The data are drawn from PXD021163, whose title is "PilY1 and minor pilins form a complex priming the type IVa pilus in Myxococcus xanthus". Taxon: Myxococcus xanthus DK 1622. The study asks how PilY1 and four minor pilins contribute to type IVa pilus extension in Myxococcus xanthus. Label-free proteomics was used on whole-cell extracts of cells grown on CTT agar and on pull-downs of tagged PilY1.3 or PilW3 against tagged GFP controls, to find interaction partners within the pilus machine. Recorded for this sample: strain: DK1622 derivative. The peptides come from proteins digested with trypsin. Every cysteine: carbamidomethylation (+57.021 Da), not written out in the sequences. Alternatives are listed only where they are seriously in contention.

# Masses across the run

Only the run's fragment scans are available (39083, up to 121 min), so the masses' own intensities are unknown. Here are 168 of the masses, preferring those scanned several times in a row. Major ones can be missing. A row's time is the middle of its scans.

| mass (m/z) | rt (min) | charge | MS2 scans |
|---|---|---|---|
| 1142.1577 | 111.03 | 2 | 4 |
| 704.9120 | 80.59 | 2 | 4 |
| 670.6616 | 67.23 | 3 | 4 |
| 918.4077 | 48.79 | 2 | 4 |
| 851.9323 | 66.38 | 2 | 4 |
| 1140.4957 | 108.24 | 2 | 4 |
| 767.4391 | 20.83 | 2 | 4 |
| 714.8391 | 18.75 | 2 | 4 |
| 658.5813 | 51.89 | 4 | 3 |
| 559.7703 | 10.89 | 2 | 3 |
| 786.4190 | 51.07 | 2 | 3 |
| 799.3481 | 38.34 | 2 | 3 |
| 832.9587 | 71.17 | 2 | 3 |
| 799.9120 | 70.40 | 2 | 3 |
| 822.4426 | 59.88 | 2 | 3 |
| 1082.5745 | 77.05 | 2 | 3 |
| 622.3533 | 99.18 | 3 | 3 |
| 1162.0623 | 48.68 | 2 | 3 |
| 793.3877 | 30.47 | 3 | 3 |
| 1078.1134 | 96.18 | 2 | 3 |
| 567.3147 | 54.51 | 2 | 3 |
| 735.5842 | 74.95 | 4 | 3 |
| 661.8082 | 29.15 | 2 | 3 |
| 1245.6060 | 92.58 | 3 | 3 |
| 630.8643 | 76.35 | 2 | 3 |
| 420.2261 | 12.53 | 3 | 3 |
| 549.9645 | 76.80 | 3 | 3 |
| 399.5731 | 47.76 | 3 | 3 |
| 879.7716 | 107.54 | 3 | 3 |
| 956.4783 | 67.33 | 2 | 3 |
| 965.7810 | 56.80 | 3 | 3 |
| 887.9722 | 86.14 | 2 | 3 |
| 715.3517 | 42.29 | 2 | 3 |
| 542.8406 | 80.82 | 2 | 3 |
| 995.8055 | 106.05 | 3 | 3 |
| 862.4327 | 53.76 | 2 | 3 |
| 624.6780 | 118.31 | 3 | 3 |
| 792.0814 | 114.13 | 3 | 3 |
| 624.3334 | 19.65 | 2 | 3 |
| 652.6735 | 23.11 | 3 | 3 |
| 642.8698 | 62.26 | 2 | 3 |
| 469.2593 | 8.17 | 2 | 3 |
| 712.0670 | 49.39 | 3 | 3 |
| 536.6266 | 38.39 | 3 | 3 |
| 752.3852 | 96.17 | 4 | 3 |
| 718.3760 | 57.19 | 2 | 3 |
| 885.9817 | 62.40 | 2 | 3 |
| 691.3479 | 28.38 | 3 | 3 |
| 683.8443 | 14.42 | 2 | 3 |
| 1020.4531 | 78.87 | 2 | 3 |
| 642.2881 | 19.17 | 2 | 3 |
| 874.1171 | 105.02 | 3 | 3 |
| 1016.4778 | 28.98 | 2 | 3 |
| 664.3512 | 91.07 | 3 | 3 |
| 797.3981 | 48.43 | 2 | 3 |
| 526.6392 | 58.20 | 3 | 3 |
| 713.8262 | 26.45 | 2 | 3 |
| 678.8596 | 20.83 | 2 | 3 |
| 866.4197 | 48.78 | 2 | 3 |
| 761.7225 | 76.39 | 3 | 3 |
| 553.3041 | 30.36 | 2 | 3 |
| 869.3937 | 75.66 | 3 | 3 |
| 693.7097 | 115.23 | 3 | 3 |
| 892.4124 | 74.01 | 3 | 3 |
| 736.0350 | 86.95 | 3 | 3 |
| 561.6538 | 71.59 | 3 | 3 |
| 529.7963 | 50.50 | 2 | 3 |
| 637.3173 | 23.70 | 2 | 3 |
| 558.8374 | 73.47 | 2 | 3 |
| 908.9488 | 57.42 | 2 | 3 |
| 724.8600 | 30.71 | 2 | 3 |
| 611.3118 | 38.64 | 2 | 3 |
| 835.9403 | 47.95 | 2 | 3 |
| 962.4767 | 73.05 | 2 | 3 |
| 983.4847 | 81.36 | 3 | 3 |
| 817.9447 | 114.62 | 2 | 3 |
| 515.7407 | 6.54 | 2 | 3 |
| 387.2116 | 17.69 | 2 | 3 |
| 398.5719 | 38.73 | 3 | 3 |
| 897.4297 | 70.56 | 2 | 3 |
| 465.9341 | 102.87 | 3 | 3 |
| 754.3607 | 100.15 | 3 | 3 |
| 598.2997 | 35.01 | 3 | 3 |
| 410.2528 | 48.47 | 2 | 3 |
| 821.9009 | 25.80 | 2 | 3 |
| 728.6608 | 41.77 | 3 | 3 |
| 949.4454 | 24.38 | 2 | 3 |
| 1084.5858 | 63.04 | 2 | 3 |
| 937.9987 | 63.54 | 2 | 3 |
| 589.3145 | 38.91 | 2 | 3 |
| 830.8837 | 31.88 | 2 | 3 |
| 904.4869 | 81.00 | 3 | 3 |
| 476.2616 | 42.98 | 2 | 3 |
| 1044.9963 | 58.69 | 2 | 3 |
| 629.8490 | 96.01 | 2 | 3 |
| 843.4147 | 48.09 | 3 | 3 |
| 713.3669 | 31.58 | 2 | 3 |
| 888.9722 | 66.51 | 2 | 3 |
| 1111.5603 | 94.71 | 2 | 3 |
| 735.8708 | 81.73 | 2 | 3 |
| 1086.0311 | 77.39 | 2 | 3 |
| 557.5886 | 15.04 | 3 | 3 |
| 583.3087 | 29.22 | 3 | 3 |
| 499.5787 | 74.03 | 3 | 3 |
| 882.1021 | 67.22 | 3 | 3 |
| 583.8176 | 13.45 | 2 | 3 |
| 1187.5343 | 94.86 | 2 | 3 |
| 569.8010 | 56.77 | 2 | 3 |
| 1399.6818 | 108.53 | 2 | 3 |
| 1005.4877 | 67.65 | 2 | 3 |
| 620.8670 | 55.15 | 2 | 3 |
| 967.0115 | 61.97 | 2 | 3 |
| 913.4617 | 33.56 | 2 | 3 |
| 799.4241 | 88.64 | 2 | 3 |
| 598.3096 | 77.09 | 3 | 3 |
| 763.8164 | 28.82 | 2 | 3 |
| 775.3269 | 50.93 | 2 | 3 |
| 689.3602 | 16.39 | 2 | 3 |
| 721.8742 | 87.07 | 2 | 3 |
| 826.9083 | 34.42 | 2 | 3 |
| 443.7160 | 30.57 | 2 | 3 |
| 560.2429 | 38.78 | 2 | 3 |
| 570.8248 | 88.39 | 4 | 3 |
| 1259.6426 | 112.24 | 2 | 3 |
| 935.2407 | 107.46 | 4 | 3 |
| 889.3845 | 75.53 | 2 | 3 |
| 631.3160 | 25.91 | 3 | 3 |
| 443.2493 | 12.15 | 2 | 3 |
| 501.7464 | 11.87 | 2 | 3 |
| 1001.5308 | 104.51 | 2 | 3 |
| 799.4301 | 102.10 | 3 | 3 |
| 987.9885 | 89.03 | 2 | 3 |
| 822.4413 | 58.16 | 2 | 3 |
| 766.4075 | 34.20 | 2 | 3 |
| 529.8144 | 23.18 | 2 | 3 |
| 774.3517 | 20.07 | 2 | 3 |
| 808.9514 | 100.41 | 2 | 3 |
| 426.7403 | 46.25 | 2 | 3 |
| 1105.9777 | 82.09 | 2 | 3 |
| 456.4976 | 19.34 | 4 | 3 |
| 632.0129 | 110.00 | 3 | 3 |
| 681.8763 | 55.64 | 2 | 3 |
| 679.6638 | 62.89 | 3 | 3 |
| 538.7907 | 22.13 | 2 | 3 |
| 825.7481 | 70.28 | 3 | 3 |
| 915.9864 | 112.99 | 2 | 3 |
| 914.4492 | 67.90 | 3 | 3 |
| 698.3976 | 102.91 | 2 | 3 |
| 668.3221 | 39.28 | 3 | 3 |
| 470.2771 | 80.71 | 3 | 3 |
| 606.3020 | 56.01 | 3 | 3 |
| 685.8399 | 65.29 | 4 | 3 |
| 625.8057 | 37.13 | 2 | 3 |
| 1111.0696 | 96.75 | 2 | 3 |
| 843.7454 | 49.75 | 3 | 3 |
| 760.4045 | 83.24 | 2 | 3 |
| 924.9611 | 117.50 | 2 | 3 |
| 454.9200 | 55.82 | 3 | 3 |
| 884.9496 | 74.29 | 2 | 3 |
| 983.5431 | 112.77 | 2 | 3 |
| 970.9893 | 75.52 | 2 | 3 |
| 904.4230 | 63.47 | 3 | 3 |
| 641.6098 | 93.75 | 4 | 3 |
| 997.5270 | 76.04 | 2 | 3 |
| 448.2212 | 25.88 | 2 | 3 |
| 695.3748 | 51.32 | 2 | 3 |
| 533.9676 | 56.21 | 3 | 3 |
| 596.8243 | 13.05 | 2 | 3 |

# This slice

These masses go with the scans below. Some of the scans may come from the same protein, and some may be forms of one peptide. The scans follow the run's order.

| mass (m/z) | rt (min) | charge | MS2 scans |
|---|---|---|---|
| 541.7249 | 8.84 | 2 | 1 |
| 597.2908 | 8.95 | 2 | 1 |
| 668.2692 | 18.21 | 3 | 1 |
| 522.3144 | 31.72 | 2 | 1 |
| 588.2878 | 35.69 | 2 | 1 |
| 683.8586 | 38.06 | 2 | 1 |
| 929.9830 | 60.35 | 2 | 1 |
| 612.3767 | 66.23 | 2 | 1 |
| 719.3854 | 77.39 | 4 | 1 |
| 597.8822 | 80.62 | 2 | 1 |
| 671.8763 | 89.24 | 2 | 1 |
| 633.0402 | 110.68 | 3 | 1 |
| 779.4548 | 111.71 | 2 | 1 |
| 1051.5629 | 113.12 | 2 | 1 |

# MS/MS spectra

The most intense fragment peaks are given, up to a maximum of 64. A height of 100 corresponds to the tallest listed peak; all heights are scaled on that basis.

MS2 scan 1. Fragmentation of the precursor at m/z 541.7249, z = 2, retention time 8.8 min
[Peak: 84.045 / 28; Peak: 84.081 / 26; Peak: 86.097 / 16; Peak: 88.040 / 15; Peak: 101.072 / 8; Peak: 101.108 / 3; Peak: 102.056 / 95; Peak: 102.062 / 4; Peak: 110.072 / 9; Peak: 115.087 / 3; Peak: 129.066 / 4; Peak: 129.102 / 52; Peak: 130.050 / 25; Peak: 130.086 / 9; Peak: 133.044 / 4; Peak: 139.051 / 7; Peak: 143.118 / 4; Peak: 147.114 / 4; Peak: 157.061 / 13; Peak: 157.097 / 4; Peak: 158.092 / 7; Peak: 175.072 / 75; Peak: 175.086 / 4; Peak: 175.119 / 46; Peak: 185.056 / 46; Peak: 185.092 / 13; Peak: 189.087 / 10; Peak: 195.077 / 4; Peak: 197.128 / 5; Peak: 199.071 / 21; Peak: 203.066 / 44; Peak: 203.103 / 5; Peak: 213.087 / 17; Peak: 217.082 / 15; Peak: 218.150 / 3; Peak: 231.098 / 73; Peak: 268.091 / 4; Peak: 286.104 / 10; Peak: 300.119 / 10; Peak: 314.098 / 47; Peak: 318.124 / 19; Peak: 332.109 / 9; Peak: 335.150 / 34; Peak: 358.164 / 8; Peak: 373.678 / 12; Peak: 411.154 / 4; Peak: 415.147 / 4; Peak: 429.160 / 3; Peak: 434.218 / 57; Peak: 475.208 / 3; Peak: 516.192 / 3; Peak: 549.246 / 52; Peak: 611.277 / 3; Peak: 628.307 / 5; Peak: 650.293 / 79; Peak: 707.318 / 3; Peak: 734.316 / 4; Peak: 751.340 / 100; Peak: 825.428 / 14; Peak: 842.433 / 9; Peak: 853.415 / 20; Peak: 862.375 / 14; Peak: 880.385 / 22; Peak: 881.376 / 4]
Peak identities:
mz,ion
175.119,y(1) +R
335.150,y(2) +C
434.218,y(3) +V
549.246,y(4) +D
650.293,y(5) +T
751.340,y(6) +T
880.385,y(7) +E
203.066,b(2) +DS
332.109,b(3) +E
158.092,y(1)-NH3
318.124,y(2)-NH3
734.316,y(6)-NH3
862.375,y(7)-H2O
475.208,y(8)-H2O++
185.056,b(2)-H2O
314.098,b(3)-H2O
415.147,b(4)-H2O
516.192,b(5)-H2O
88.040,a(1)
175.072,a(2)
185.092,TT-H2O internal
189.087,SE-CO internal
199.071,SE-H2O internal
203.103,TT internal
213.087,ET-H2O internal
217.082,SE internal
231.098,ET internal
84.045,imm. E-H2O
102.056,imm. E
133.044,imm. C(cam)
Ranking:
1. DSETTDVCR: almost certain, 99%
Protein: UDP-N-acetylglucosamine 1-carboxyvinyltransferase (murA, Q1D2Q7)

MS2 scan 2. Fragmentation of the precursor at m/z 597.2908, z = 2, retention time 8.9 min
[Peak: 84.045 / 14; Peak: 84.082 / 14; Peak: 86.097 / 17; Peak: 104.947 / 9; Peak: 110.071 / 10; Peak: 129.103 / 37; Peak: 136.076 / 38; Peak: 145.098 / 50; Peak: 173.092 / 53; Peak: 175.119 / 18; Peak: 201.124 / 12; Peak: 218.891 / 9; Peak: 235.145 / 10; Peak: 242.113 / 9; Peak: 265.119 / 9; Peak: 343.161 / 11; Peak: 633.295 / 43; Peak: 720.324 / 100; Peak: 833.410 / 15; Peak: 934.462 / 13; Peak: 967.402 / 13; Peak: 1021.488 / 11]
Peak identities:
mz,ion
175.119,y(1) +R
633.295,y(6)
720.324,y(7) +S
833.410,y(8) +L
934.462,y(9) +T
1021.488,y(10) +S
173.092,b(2) +TA
242.113,b(3)-H2O
343.161,b(4)-H2O
145.098,a(2)
201.124,LS internal
84.045,imm. E-H2O
86.097,imm. L/I
Ranking:
1. TASTLSGGESQR: almost certain, 99%
Protein: UvrABC system protein A (uvrA, Q1D945)

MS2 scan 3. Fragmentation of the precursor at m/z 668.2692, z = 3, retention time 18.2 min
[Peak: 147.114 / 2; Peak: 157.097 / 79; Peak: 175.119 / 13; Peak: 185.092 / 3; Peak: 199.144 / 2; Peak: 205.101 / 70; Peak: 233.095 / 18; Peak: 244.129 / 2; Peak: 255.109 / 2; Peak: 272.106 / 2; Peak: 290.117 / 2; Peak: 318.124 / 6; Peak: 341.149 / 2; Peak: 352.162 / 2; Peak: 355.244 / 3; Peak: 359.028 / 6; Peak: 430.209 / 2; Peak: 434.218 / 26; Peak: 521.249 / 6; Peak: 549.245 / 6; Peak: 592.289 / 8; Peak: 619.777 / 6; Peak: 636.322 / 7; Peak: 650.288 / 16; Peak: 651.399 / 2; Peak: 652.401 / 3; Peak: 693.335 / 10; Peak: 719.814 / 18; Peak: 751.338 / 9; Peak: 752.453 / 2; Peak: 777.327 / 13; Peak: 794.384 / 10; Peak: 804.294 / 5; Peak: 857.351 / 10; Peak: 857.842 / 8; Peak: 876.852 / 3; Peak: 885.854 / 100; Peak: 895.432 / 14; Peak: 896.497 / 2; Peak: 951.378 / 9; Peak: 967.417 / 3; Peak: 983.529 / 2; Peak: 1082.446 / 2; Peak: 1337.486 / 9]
Against scan 1, the neutral mass is about 920.35 Da heavier. Shared peaks include scan 1's y(1), y(3), y(4), y(5) and y(6).
Peak identities:
mz,ion
175.119,y(1) +R
434.218,y(3) +VC
549.245,y(4) +D
650.288,y(5) +T
751.338,y(6) +T
967.417,y(8) +SE
1082.446,y(9) +D
619.777,y(10)++ +R
719.814,y(12)++ +AE
777.327,y(13)++ +D
857.351,y(14)++ +C
885.854,y(15)++ +G
951.378,y(16)++ +M
233.095,b(2) +TM
290.117,b(3) +G
318.124,y(2)-NH3
876.852,y(15)-H2O++
272.106,b(3)-H2O
205.101,a(2)
Ranking:
1. TMGCDAERDSETTDVCR: almost certain, 99%
Protein: UDP-N-acetylglucosamine 1-carboxyvinyltransferase (murA, Q1D2Q7)

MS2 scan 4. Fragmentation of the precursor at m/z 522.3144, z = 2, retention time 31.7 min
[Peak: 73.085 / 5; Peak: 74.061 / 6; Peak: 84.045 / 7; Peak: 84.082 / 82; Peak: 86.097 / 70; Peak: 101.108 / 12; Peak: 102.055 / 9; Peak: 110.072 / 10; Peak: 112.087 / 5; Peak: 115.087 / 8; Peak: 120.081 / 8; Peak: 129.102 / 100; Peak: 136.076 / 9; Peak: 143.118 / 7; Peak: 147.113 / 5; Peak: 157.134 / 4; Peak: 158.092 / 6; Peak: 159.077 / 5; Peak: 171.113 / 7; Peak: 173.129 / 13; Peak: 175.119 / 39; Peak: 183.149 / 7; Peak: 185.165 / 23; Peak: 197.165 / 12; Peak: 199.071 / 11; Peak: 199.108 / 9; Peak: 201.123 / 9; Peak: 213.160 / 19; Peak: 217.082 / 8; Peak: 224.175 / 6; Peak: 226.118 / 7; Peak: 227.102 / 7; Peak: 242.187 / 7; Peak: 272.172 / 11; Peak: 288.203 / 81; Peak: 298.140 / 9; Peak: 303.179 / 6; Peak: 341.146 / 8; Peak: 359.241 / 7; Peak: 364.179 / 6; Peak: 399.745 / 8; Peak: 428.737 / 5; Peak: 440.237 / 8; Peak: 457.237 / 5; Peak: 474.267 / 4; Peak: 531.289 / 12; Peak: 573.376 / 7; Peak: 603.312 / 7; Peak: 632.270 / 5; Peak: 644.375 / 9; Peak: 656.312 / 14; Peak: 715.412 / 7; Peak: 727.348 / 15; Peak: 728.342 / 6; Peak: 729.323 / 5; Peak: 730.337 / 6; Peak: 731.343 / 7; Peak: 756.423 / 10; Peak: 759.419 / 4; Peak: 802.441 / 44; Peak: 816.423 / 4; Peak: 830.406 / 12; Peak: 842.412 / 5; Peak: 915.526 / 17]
Peak identities:
mz,ion
175.119,y(1) +R
288.203,y(2) +I
474.267,y(4) +AD
531.289,y(5) +G
644.375,y(6) +L
715.412,y(7) +A
802.441,y(8) +S
915.526,y(9) +L
242.187,b(2) +KL
756.423,b(8)
158.092,y(1)-NH3
457.237,y(4)-NH3
224.175,b(2)-H2O
101.108,a(1)
84.082,imm. K-NH3
86.097,imm. L/I
112.087,imm. R-NH3
Ranking:
1. KLSALGADIR: almost certain, 99%
Protein: UDP-N-acetylglucosamine 1-carboxyvinyltransferase (murA, Q1D2Q7)

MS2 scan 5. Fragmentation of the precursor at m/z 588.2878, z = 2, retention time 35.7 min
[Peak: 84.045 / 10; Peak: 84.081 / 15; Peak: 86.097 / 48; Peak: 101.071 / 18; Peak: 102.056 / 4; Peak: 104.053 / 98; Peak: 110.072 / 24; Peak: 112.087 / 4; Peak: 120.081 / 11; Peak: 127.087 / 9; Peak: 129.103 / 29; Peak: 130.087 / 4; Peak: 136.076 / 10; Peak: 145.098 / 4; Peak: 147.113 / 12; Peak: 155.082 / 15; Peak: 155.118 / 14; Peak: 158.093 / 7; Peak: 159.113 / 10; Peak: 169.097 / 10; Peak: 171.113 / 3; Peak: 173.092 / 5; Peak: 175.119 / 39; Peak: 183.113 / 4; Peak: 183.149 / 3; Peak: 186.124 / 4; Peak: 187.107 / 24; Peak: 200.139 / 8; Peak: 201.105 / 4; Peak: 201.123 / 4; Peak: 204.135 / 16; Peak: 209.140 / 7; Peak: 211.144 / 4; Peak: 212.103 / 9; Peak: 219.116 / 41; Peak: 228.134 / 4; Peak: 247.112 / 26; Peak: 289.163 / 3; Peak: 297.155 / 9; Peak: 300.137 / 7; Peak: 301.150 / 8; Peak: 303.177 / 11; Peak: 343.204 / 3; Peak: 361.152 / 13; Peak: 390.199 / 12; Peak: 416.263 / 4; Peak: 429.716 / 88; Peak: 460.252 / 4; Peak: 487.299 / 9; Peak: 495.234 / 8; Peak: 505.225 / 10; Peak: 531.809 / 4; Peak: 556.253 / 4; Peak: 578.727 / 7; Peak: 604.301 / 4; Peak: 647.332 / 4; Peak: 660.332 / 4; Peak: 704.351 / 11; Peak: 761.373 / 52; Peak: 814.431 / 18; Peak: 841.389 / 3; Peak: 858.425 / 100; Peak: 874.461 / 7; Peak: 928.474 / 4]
Peak identities:
mz,ion
175.119,y(1) +R
303.177,y(3) +GA
416.263,y(4) +I
487.299,y(5) +A
647.332,y(6) +C
704.351,y(7) +G
761.373,y(8) +G
858.425,y(9) +P
429.716,y(9)++
495.234,y(10)++ +M
187.107,b(2) +VS
158.093,y(1)-NH3
169.097,b(2)-H2O
300.137,b(3)-H2O
159.113,a(2)
127.087,PG-CO internal
155.082,PG internal
171.113,IG internal
212.103,PGG internal
556.253,PGGCAI internal
86.097,imm. L/I
104.053,imm. M
112.087,imm. R-NH3
Ranking:
1. VSMPGGCAIGAR: almost certain, 99%
Protein: UDP-N-acetylglucosamine 1-carboxyvinyltransferase (murA, Q1D2Q7)

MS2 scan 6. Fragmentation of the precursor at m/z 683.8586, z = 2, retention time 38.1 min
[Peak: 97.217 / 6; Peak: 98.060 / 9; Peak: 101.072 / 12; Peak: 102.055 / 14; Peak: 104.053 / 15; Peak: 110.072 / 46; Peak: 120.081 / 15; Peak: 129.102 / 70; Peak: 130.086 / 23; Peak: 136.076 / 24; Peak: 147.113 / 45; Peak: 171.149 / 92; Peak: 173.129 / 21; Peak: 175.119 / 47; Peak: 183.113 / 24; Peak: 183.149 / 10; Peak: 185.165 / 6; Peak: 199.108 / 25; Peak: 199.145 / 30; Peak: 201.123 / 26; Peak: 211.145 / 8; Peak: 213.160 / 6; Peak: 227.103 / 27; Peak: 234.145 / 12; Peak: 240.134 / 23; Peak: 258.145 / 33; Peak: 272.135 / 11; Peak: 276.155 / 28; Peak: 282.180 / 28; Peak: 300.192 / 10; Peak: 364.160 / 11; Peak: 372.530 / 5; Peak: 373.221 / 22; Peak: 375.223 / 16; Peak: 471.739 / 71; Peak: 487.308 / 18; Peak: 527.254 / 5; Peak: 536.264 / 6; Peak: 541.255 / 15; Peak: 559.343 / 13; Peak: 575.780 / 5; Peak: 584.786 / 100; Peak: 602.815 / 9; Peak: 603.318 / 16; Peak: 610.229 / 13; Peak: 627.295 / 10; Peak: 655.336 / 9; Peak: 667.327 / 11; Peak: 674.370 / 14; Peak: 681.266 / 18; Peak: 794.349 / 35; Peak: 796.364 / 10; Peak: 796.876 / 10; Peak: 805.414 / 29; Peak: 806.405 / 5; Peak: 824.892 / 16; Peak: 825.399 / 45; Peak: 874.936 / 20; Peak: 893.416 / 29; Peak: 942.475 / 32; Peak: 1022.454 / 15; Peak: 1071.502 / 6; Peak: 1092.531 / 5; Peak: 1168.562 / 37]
Peak identities:
mz,ion
147.113,y(1) +K
276.155,y(2) +E
375.223,y(3) +V
559.343,y(5) +AL
674.370,y(6) +D
805.414,y(7) +M
942.475,y(8) +H
471.739,y(8)++
1071.502,y(9) +E
536.264,y(9)++
1168.562,y(10) +P
584.786,y(10)++
199.145,b(2) +VV
129.102,y(1)-H2O
130.086,y(1)-NH3
258.145,y(2)-H2O
527.254,y(9)-H2O++
575.780,y(10)-H2O++
171.149,a(2)
185.165,LV-CO internal
199.108,PE-CO internal
213.160,LV internal
227.103,PE internal
364.160,PEH internal
610.229,PEHMD internal
681.266,PEHMDA internal
102.055,imm. E
104.053,imm. M
110.072,imm. H
Ranking:
1. VVPEHMDALVEK: almost certain, 99%
Protein: UDP-N-acetylglucosamine 1-carboxyvinyltransferase (murA, Q1D2Q7)

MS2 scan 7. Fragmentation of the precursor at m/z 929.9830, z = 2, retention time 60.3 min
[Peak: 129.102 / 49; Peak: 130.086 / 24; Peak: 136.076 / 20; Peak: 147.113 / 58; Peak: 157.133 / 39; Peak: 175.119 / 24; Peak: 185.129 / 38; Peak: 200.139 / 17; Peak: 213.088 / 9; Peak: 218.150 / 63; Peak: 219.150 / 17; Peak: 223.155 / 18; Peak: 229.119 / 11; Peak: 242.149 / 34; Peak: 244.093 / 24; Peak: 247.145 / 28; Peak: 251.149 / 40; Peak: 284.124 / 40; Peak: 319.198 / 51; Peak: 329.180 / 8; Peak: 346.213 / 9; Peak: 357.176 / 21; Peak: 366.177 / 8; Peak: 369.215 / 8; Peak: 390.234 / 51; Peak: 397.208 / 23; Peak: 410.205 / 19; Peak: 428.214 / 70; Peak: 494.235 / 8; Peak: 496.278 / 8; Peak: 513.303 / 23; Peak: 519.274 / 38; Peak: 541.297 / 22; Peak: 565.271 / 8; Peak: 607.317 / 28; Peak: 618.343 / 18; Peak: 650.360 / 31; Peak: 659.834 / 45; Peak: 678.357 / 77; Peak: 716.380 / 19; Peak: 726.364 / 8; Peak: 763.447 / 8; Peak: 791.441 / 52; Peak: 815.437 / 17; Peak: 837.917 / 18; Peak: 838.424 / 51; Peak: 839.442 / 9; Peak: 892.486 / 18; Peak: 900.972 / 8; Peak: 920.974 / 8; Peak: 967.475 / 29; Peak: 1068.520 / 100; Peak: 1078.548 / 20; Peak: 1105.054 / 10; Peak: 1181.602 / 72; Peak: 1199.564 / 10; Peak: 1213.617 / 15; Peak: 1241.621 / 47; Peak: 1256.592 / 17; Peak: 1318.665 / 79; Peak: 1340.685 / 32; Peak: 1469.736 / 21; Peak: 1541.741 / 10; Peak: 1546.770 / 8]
Peak identities:
mz,ion
147.113,y(1) +K
218.150,y(2) +A
319.198,y(3) +T
390.234,y(4) +A
519.274,y(5) +E
618.343,y(6) +V
838.424,y(8) +GY
967.475,y(9) +E
1068.520,y(10) +T
1181.602,y(11) +L
1318.665,y(12) +H
659.834,y(12)++
716.380,y(13)++ +I
1546.770,y(14) +D
837.917,y(16)++ +GA
185.129,b(2) +AL
242.149,b(3) +G
428.214,b(5) +AD
541.297,b(6) +I
678.357,b(7) +H
791.441,b(8) +L
892.486,b(9) +T
1078.548,b(11) +EG
1241.621,b(12) +Y
1340.685,b(13) +V
1469.736,b(14) +E
129.102,y(1)-H2O
130.086,y(1)-NH3
200.139,y(2)-H2O
410.205,b(5)-H2O
726.364,b(14)-H2O++
157.133,a(2)
513.303,a(6)
650.360,a(7)
763.447,a(8)
1213.617,a(12)
920.974,parent-H2O++
223.155,IH-CO internal
229.119,DI internal
244.093,GAD internal
251.149,IH internal
357.176,LGAD internal
366.177,DIH internal
136.076,imm. Y
Ranking:
1. ALGADIHLTEGYVEATAK: almost certain, 99%
Protein: UDP-N-acetylglucosamine 1-carboxyvinyltransferase (murA, Q1D2Q7)

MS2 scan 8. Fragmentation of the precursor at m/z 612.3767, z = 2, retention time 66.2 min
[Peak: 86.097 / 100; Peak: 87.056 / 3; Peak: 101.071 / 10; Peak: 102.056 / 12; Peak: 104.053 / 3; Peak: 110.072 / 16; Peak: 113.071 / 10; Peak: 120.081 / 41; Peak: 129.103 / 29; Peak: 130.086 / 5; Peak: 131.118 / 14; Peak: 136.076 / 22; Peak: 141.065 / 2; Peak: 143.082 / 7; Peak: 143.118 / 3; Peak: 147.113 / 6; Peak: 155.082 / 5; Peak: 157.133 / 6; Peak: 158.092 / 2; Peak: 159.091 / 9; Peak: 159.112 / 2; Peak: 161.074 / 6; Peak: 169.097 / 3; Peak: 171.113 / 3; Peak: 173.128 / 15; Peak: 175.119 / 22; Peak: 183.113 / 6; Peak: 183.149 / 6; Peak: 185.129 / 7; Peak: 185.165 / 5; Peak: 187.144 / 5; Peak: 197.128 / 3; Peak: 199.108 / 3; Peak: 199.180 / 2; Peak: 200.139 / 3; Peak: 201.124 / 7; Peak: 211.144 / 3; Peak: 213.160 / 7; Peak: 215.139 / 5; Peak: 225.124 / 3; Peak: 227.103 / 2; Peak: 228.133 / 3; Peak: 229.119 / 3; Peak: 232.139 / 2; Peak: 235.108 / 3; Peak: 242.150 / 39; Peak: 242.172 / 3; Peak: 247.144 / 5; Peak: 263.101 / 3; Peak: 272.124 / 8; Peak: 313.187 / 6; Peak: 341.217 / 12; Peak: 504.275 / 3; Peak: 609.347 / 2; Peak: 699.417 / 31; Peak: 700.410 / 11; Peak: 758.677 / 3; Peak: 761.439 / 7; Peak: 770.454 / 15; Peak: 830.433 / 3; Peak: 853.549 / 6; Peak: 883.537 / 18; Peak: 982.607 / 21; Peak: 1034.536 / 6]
Peak identities:
mz,ion
175.119,y(1) +R
699.417,y(6)
770.454,y(7) +A
883.537,y(8) +L
982.607,y(9) +V
242.150,b(2) +LQ
341.217,b(3) +V
158.092,y(1)-NH3
225.124,b(2)-NH3
157.133,LA-CO internal
169.097,AP internal
173.128,VT-CO internal
183.113,VT-H2O internal
183.149,PL-CO internal
185.129,LA internal
185.165,VL-CO internal
200.139,QV-CO internal
201.124,VT internal
211.144,PL internal
213.160,VL internal
228.133,QV internal
86.097,imm. L/I
87.056,imm. N
101.071,imm. Q
Ranking:
1. LQVLAPLVTNR: almost certain, 99%
Protein: UvrABC system protein A (uvrA, Q1D945)

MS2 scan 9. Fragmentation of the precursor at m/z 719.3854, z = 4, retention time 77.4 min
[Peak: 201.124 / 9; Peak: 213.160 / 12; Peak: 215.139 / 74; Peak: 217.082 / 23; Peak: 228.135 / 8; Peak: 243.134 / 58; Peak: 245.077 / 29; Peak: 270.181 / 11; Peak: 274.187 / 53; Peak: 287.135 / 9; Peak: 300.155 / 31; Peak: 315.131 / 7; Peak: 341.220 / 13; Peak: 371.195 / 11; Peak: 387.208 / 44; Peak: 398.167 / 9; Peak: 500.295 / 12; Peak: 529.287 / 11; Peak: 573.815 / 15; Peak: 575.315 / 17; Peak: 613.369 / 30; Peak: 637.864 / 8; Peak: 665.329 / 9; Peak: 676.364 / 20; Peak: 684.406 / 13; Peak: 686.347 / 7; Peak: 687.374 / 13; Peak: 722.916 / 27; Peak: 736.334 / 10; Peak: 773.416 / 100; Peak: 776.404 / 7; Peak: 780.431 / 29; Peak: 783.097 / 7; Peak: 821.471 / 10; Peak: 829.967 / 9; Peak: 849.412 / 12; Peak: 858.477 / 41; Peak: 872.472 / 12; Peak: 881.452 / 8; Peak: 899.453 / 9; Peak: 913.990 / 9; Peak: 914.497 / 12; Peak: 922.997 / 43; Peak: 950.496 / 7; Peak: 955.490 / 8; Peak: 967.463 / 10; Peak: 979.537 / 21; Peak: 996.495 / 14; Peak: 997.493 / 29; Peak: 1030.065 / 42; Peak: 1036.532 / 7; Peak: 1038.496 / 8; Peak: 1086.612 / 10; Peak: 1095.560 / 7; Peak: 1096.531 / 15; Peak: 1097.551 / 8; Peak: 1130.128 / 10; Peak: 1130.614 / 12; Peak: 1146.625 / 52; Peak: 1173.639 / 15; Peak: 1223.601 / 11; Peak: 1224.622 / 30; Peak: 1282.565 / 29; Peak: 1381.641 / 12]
Peak identities:
mz,ion
613.369,y(5)
684.406,y(6) +A
821.471,y(7) +H
950.496,y(8) +E
1146.625,y(10) +PV
573.815,y(10)++
637.864,y(11)++ +K
722.916,y(13)++ +GL
780.431,y(14)++ +D
829.967,y(15)++ +V
858.477,y(16)++ +G
922.997,y(17)++ +E
979.537,y(18)++ +I
1030.065,y(19)++ +T
1086.612,y(20)++ +I
1130.128,y(21)++ +S
1173.639,y(22)++ +S
243.134,b(2) +IE
300.155,b(3) +G
371.195,b(4) +A
913.990,y(17)-H2O++
914.497,y(17)-NH3++
899.453,b(10)-H2O
215.139,a(2)
201.124,SI internal
287.135,GAGT internal
315.131,EGAG internal
Ranking:
1. IEGAGTSSITIEGVDGLKPVEHAILPDR: almost certain, 99%
Protein: UDP-N-acetylglucosamine 1-carboxyvinyltransferase (murA, Q1D2Q7)

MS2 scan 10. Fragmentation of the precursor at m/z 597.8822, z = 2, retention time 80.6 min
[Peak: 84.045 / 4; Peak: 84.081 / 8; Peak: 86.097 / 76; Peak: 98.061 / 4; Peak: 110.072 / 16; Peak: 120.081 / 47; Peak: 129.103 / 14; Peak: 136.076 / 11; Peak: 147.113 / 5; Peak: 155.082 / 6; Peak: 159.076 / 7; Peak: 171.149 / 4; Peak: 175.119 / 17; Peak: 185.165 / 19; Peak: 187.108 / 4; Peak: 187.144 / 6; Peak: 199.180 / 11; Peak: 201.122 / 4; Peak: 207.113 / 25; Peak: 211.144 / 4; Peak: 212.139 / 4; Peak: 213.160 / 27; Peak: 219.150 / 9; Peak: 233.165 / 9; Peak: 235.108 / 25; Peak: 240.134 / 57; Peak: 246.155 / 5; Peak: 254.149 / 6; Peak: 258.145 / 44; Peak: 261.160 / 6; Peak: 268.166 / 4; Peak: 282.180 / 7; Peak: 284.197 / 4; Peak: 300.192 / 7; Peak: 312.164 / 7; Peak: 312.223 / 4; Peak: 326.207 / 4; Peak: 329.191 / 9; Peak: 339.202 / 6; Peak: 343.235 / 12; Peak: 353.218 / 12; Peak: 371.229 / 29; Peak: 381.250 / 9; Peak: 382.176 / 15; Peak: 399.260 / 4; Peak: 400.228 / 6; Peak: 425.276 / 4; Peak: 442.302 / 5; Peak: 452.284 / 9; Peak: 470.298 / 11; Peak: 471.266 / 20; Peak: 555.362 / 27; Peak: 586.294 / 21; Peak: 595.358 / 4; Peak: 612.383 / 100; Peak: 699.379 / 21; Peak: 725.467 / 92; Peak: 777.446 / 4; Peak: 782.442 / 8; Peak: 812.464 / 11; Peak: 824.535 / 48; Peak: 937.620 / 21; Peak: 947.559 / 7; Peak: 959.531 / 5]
Peak identities:
mz,ion
175.119,y(1) +R
246.155,y(2) +A
555.362,y(5) +PLV
612.383,y(6) +G
725.467,y(7) +L
824.535,y(8) +V
937.620,y(9) +L
159.076,b(2) +AS
258.145,b(3) +V
371.229,b(4) +L
470.298,b(5) +V
595.358,y(6)-NH3
240.134,b(3)-H2O
353.218,b(4)-H2O
452.284,b(5)-H2O
343.235,a(4)
442.302,a(5)
155.082,GP internal
185.165,VL-CO internal
187.108,SV internal
211.144,PL internal
213.160,VL internal
268.166,LGP internal
282.180,SVL-H2O internal
284.197,LVA internal
300.192,SVL internal
381.250,LGPL internal
399.260,SVLV internal
86.097,imm. L/I
Ranking:
1. ASVLVLGPLVAR: almost certain, 99%
Protein: UDP-N-acetylglucosamine 1-carboxyvinyltransferase (murA, Q1D2Q7)

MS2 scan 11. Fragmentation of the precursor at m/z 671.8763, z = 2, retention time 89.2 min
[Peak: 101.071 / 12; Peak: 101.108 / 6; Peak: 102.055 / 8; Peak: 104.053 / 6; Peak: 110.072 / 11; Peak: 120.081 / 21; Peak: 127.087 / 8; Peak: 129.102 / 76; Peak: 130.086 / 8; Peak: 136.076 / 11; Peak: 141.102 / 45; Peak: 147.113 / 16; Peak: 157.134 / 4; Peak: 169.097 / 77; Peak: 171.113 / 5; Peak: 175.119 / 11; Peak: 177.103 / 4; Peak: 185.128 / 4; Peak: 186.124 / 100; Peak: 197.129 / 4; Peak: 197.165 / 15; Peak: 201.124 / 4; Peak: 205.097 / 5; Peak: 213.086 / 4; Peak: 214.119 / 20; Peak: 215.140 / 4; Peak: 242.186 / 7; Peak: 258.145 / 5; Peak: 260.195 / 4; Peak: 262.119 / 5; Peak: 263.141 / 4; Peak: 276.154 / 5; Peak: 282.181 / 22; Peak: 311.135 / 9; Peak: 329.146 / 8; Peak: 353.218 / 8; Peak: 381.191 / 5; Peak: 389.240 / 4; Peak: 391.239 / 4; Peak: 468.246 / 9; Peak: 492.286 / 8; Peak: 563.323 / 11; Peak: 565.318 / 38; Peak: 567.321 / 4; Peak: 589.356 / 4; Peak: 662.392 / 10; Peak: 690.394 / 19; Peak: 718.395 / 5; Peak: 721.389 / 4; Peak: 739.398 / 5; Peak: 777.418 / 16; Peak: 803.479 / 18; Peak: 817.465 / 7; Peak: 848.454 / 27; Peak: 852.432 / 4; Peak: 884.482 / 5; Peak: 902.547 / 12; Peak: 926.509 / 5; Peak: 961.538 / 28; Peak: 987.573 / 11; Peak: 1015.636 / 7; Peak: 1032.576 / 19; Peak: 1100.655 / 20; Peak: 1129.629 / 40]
Peak identities:
mz,ion
147.113,y(1) +K
260.195,y(2) +L
391.239,y(3) +M
492.286,y(4) +T
563.323,y(5) +A
662.392,y(6) +V
777.418,y(7) +D
848.454,y(8) +A
961.538,y(9) +L
1032.576,y(10) +A
1129.629,y(11) +P
565.318,y(11)++
214.119,b(2) +NV
129.102,y(1)-H2O
130.086,y(1)-NH3
242.186,y(2)-H2O
186.124,a(2)
282.181,PAL internal
353.218,PALA internal
468.246,PALAD internal
101.108,imm. K
104.053,imm. M
Ranking:
1. NVPALADVATMLK: almost certain, 99%
Protein: UDP-N-acetylglucosamine 1-carboxyvinyltransferase (murA, Q1D2Q7)

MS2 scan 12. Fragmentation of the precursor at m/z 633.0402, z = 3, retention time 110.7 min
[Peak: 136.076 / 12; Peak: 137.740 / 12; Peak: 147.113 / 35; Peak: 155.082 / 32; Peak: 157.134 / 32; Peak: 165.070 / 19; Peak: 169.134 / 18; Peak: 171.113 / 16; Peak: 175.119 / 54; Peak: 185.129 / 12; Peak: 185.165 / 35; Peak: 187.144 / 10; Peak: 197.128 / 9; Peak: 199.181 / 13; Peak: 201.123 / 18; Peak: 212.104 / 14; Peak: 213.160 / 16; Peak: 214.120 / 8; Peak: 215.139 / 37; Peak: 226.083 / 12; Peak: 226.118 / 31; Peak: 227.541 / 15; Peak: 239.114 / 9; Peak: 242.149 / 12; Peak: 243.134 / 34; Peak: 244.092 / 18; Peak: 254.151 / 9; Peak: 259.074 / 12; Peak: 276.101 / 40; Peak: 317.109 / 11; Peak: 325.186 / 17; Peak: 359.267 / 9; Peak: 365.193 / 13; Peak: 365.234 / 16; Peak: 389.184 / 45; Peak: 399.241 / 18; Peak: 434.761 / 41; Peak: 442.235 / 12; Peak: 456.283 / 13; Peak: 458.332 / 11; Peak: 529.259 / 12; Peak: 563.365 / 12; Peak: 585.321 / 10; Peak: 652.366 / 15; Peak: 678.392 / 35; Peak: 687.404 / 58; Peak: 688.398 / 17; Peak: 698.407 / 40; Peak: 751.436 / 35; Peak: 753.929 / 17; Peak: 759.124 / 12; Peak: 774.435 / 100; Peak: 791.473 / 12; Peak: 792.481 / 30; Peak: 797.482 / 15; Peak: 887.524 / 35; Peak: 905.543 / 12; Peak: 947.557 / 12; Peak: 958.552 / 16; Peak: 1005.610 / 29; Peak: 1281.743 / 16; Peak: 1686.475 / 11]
Peak identities:
mz,ion
147.113,y(1) +K
359.267,y(3) +LV
458.332,y(4) +V
687.404,y(7) +GGD
774.435,y(8) +S
887.524,y(9) +I
958.552,y(10) +A
792.481,y(17)++
243.134,b(2) +IE
585.321,b(6)
698.407,b(7) +L
797.482,b(8) +V
215.139,a(2)
214.120,AAA internal
242.149,VAA internal
317.109,SGGD internal
Ranking:
1. IEAGTLLVAAAISGGDVLVK: almost certain, 99%
Protein: UDP-N-acetylglucosamine 1-carboxyvinyltransferase (murA, Q1D2Q7)
Another precursor seems to contribute: M[Oxidation]QLPQFQTLIDIFKR, charge 3, m/z 632.01; its peaks: y(1) 175.119, b(2) 276.101, b(3) 389.184, y(4) 563.365, y(5) 678.392, y(6) 791.473, y(8) 1005.610

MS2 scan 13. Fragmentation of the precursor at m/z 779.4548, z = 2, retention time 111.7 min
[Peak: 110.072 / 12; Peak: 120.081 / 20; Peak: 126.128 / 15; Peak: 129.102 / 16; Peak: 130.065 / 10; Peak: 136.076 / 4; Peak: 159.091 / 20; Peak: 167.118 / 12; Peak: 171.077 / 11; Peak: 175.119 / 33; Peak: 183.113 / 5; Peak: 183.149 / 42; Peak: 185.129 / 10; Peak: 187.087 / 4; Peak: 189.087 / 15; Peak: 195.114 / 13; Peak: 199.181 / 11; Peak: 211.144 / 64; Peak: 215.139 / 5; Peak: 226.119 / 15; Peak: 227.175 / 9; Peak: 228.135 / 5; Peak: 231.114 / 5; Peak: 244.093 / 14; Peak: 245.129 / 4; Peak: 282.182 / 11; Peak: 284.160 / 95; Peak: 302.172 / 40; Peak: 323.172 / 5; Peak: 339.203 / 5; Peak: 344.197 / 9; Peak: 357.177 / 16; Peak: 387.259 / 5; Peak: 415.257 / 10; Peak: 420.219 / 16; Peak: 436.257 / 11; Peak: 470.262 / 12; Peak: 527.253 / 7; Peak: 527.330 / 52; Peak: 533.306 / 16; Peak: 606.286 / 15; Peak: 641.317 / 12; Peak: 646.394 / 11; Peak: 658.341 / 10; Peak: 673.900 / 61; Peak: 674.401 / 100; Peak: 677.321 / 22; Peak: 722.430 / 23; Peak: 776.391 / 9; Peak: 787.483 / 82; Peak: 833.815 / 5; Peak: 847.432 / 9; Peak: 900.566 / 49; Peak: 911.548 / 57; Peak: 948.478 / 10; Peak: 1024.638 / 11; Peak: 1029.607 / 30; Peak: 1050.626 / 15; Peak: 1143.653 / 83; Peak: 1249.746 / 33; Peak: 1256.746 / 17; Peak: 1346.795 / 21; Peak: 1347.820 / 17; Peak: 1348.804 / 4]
Peak identities:
mz,ion
175.119,y(1) +R
527.330,y(5)
674.401,y(6) +F
787.483,y(7) +L
900.566,y(8) +I
1029.607,y(9) +E
1143.653,y(10) +N
1256.746,y(11) +I
189.087,b(2) +ST
302.172,b(3) +L
415.257,b(4) +I
658.341,b(6) +NE
171.077,b(2)-H2O
284.160,b(3)-H2O
641.317,b(6)-NH3
387.259,a(4)
185.129,AL internal
199.181,LI-CO internal
215.139,TL internal
227.175,LI internal
228.135,IN internal
244.093,NE internal
245.129,FP internal
282.182,PAL internal
357.177,INE internal
470.262,LINE internal
120.081,imm. F
Ranking:
1. STLINEILFPALAR: almost certain, 99%
Protein: UvrABC system protein A (uvrA, Q1D945)

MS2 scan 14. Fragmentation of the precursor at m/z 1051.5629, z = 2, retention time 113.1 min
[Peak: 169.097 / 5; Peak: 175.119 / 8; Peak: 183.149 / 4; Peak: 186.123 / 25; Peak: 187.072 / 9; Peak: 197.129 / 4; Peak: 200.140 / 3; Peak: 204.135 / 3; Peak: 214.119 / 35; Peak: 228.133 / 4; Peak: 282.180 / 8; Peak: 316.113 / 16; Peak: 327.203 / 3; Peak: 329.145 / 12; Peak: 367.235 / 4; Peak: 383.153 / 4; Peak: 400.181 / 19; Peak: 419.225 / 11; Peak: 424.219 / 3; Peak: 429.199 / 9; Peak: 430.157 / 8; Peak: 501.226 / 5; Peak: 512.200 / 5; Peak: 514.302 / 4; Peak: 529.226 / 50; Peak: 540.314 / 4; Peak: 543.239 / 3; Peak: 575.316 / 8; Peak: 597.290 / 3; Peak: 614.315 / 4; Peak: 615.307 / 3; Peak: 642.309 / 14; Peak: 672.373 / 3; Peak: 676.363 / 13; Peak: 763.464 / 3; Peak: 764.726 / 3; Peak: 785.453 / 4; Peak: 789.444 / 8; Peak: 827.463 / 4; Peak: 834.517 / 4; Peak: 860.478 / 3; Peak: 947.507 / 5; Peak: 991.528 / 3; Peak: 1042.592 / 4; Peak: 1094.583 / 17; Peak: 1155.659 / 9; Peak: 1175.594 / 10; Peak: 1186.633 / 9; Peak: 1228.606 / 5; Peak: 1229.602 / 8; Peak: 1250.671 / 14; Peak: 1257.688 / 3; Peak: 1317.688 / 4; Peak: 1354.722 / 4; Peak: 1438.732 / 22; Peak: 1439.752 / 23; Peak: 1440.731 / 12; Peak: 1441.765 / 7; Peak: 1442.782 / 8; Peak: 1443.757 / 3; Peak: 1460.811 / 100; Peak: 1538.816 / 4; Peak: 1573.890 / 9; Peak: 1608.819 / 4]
Peak identities:
mz,ion
204.135,y(2) +GK
419.225,y(5) +SGA
575.316,y(7) +GV
676.363,y(8) +T
789.444,y(9) +I
860.478,y(10) +A
947.507,y(11) +S
1094.583,y(12) +F
1250.671,y(14) +GV
1460.811,y(16) +PL
1573.890,y(17) +I
214.119,b(2) +NV
329.145,b(3) +D
400.181,b(4) +A
529.226,b(5) +E
642.309,b(6) +I
1442.782,y(16)-H2O
383.153,b(4)-NH3
512.200,b(5)-NH3
186.123,a(2)
614.315,a(6)
187.072,DA internal
316.113,DAE internal
367.235,PLGV internal
429.199,DAEI internal
514.302,PLGVF internal
Ranking:
1. NVDAEIPLGVFSAITGVSGAGK: almost certain, 99%
Protein: UvrABC system protein A (uvrA, Q1D945)

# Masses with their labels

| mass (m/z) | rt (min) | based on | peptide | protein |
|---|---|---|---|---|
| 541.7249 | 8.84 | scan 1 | DSETTDVCR | murA |
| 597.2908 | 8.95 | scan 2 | TASTLSGGESQR | uvrA |
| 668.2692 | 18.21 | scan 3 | TMGCDAERDSETTDVCR | murA |
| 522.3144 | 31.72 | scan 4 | KLSALGADIR | murA |
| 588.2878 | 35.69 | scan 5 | VSMPGGCAIGAR | murA |
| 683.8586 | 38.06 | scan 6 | VVPEHMDALVEK | murA |
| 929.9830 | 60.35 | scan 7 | ALGADIHLTEGYVEATAK | murA |
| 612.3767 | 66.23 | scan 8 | LQVLAPLVTNR | uvrA |
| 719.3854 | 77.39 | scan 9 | IEGAGTSSITIEGVDGLKPVEHAILPDR | murA |
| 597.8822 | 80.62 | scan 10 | ASVLVLGPLVAR | murA |
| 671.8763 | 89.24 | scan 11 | NVPALADVATMLK | murA |
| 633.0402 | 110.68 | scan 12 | IEAGTLLVAAAISGGDVLVK | murA |
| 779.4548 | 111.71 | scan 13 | STLINEILFPALAR | uvrA |
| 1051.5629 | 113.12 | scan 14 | NVDAEIPLGVFSAITGVSGAGK | uvrA |

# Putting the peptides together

- Scans 1, 3, 4, 5, 6, 7, 9, 10, 11 and 12: 10 peptides of UDP-N-acetylglucosamine 1-carboxyvinyltransferase (murA, Q1D2Q7). These scans cover residues 43-55, 59-75, 96-107, 113-124, 135-152, 208-255, 257-268 and 407-416 of its 420 residues.
- Scans 2, 8, 13 and 14: 4 peptides of UvrABC system protein A (uvrA, Q1D945). These scans cover residues 151-161, 486-497 and 628-663 of its 966 residues.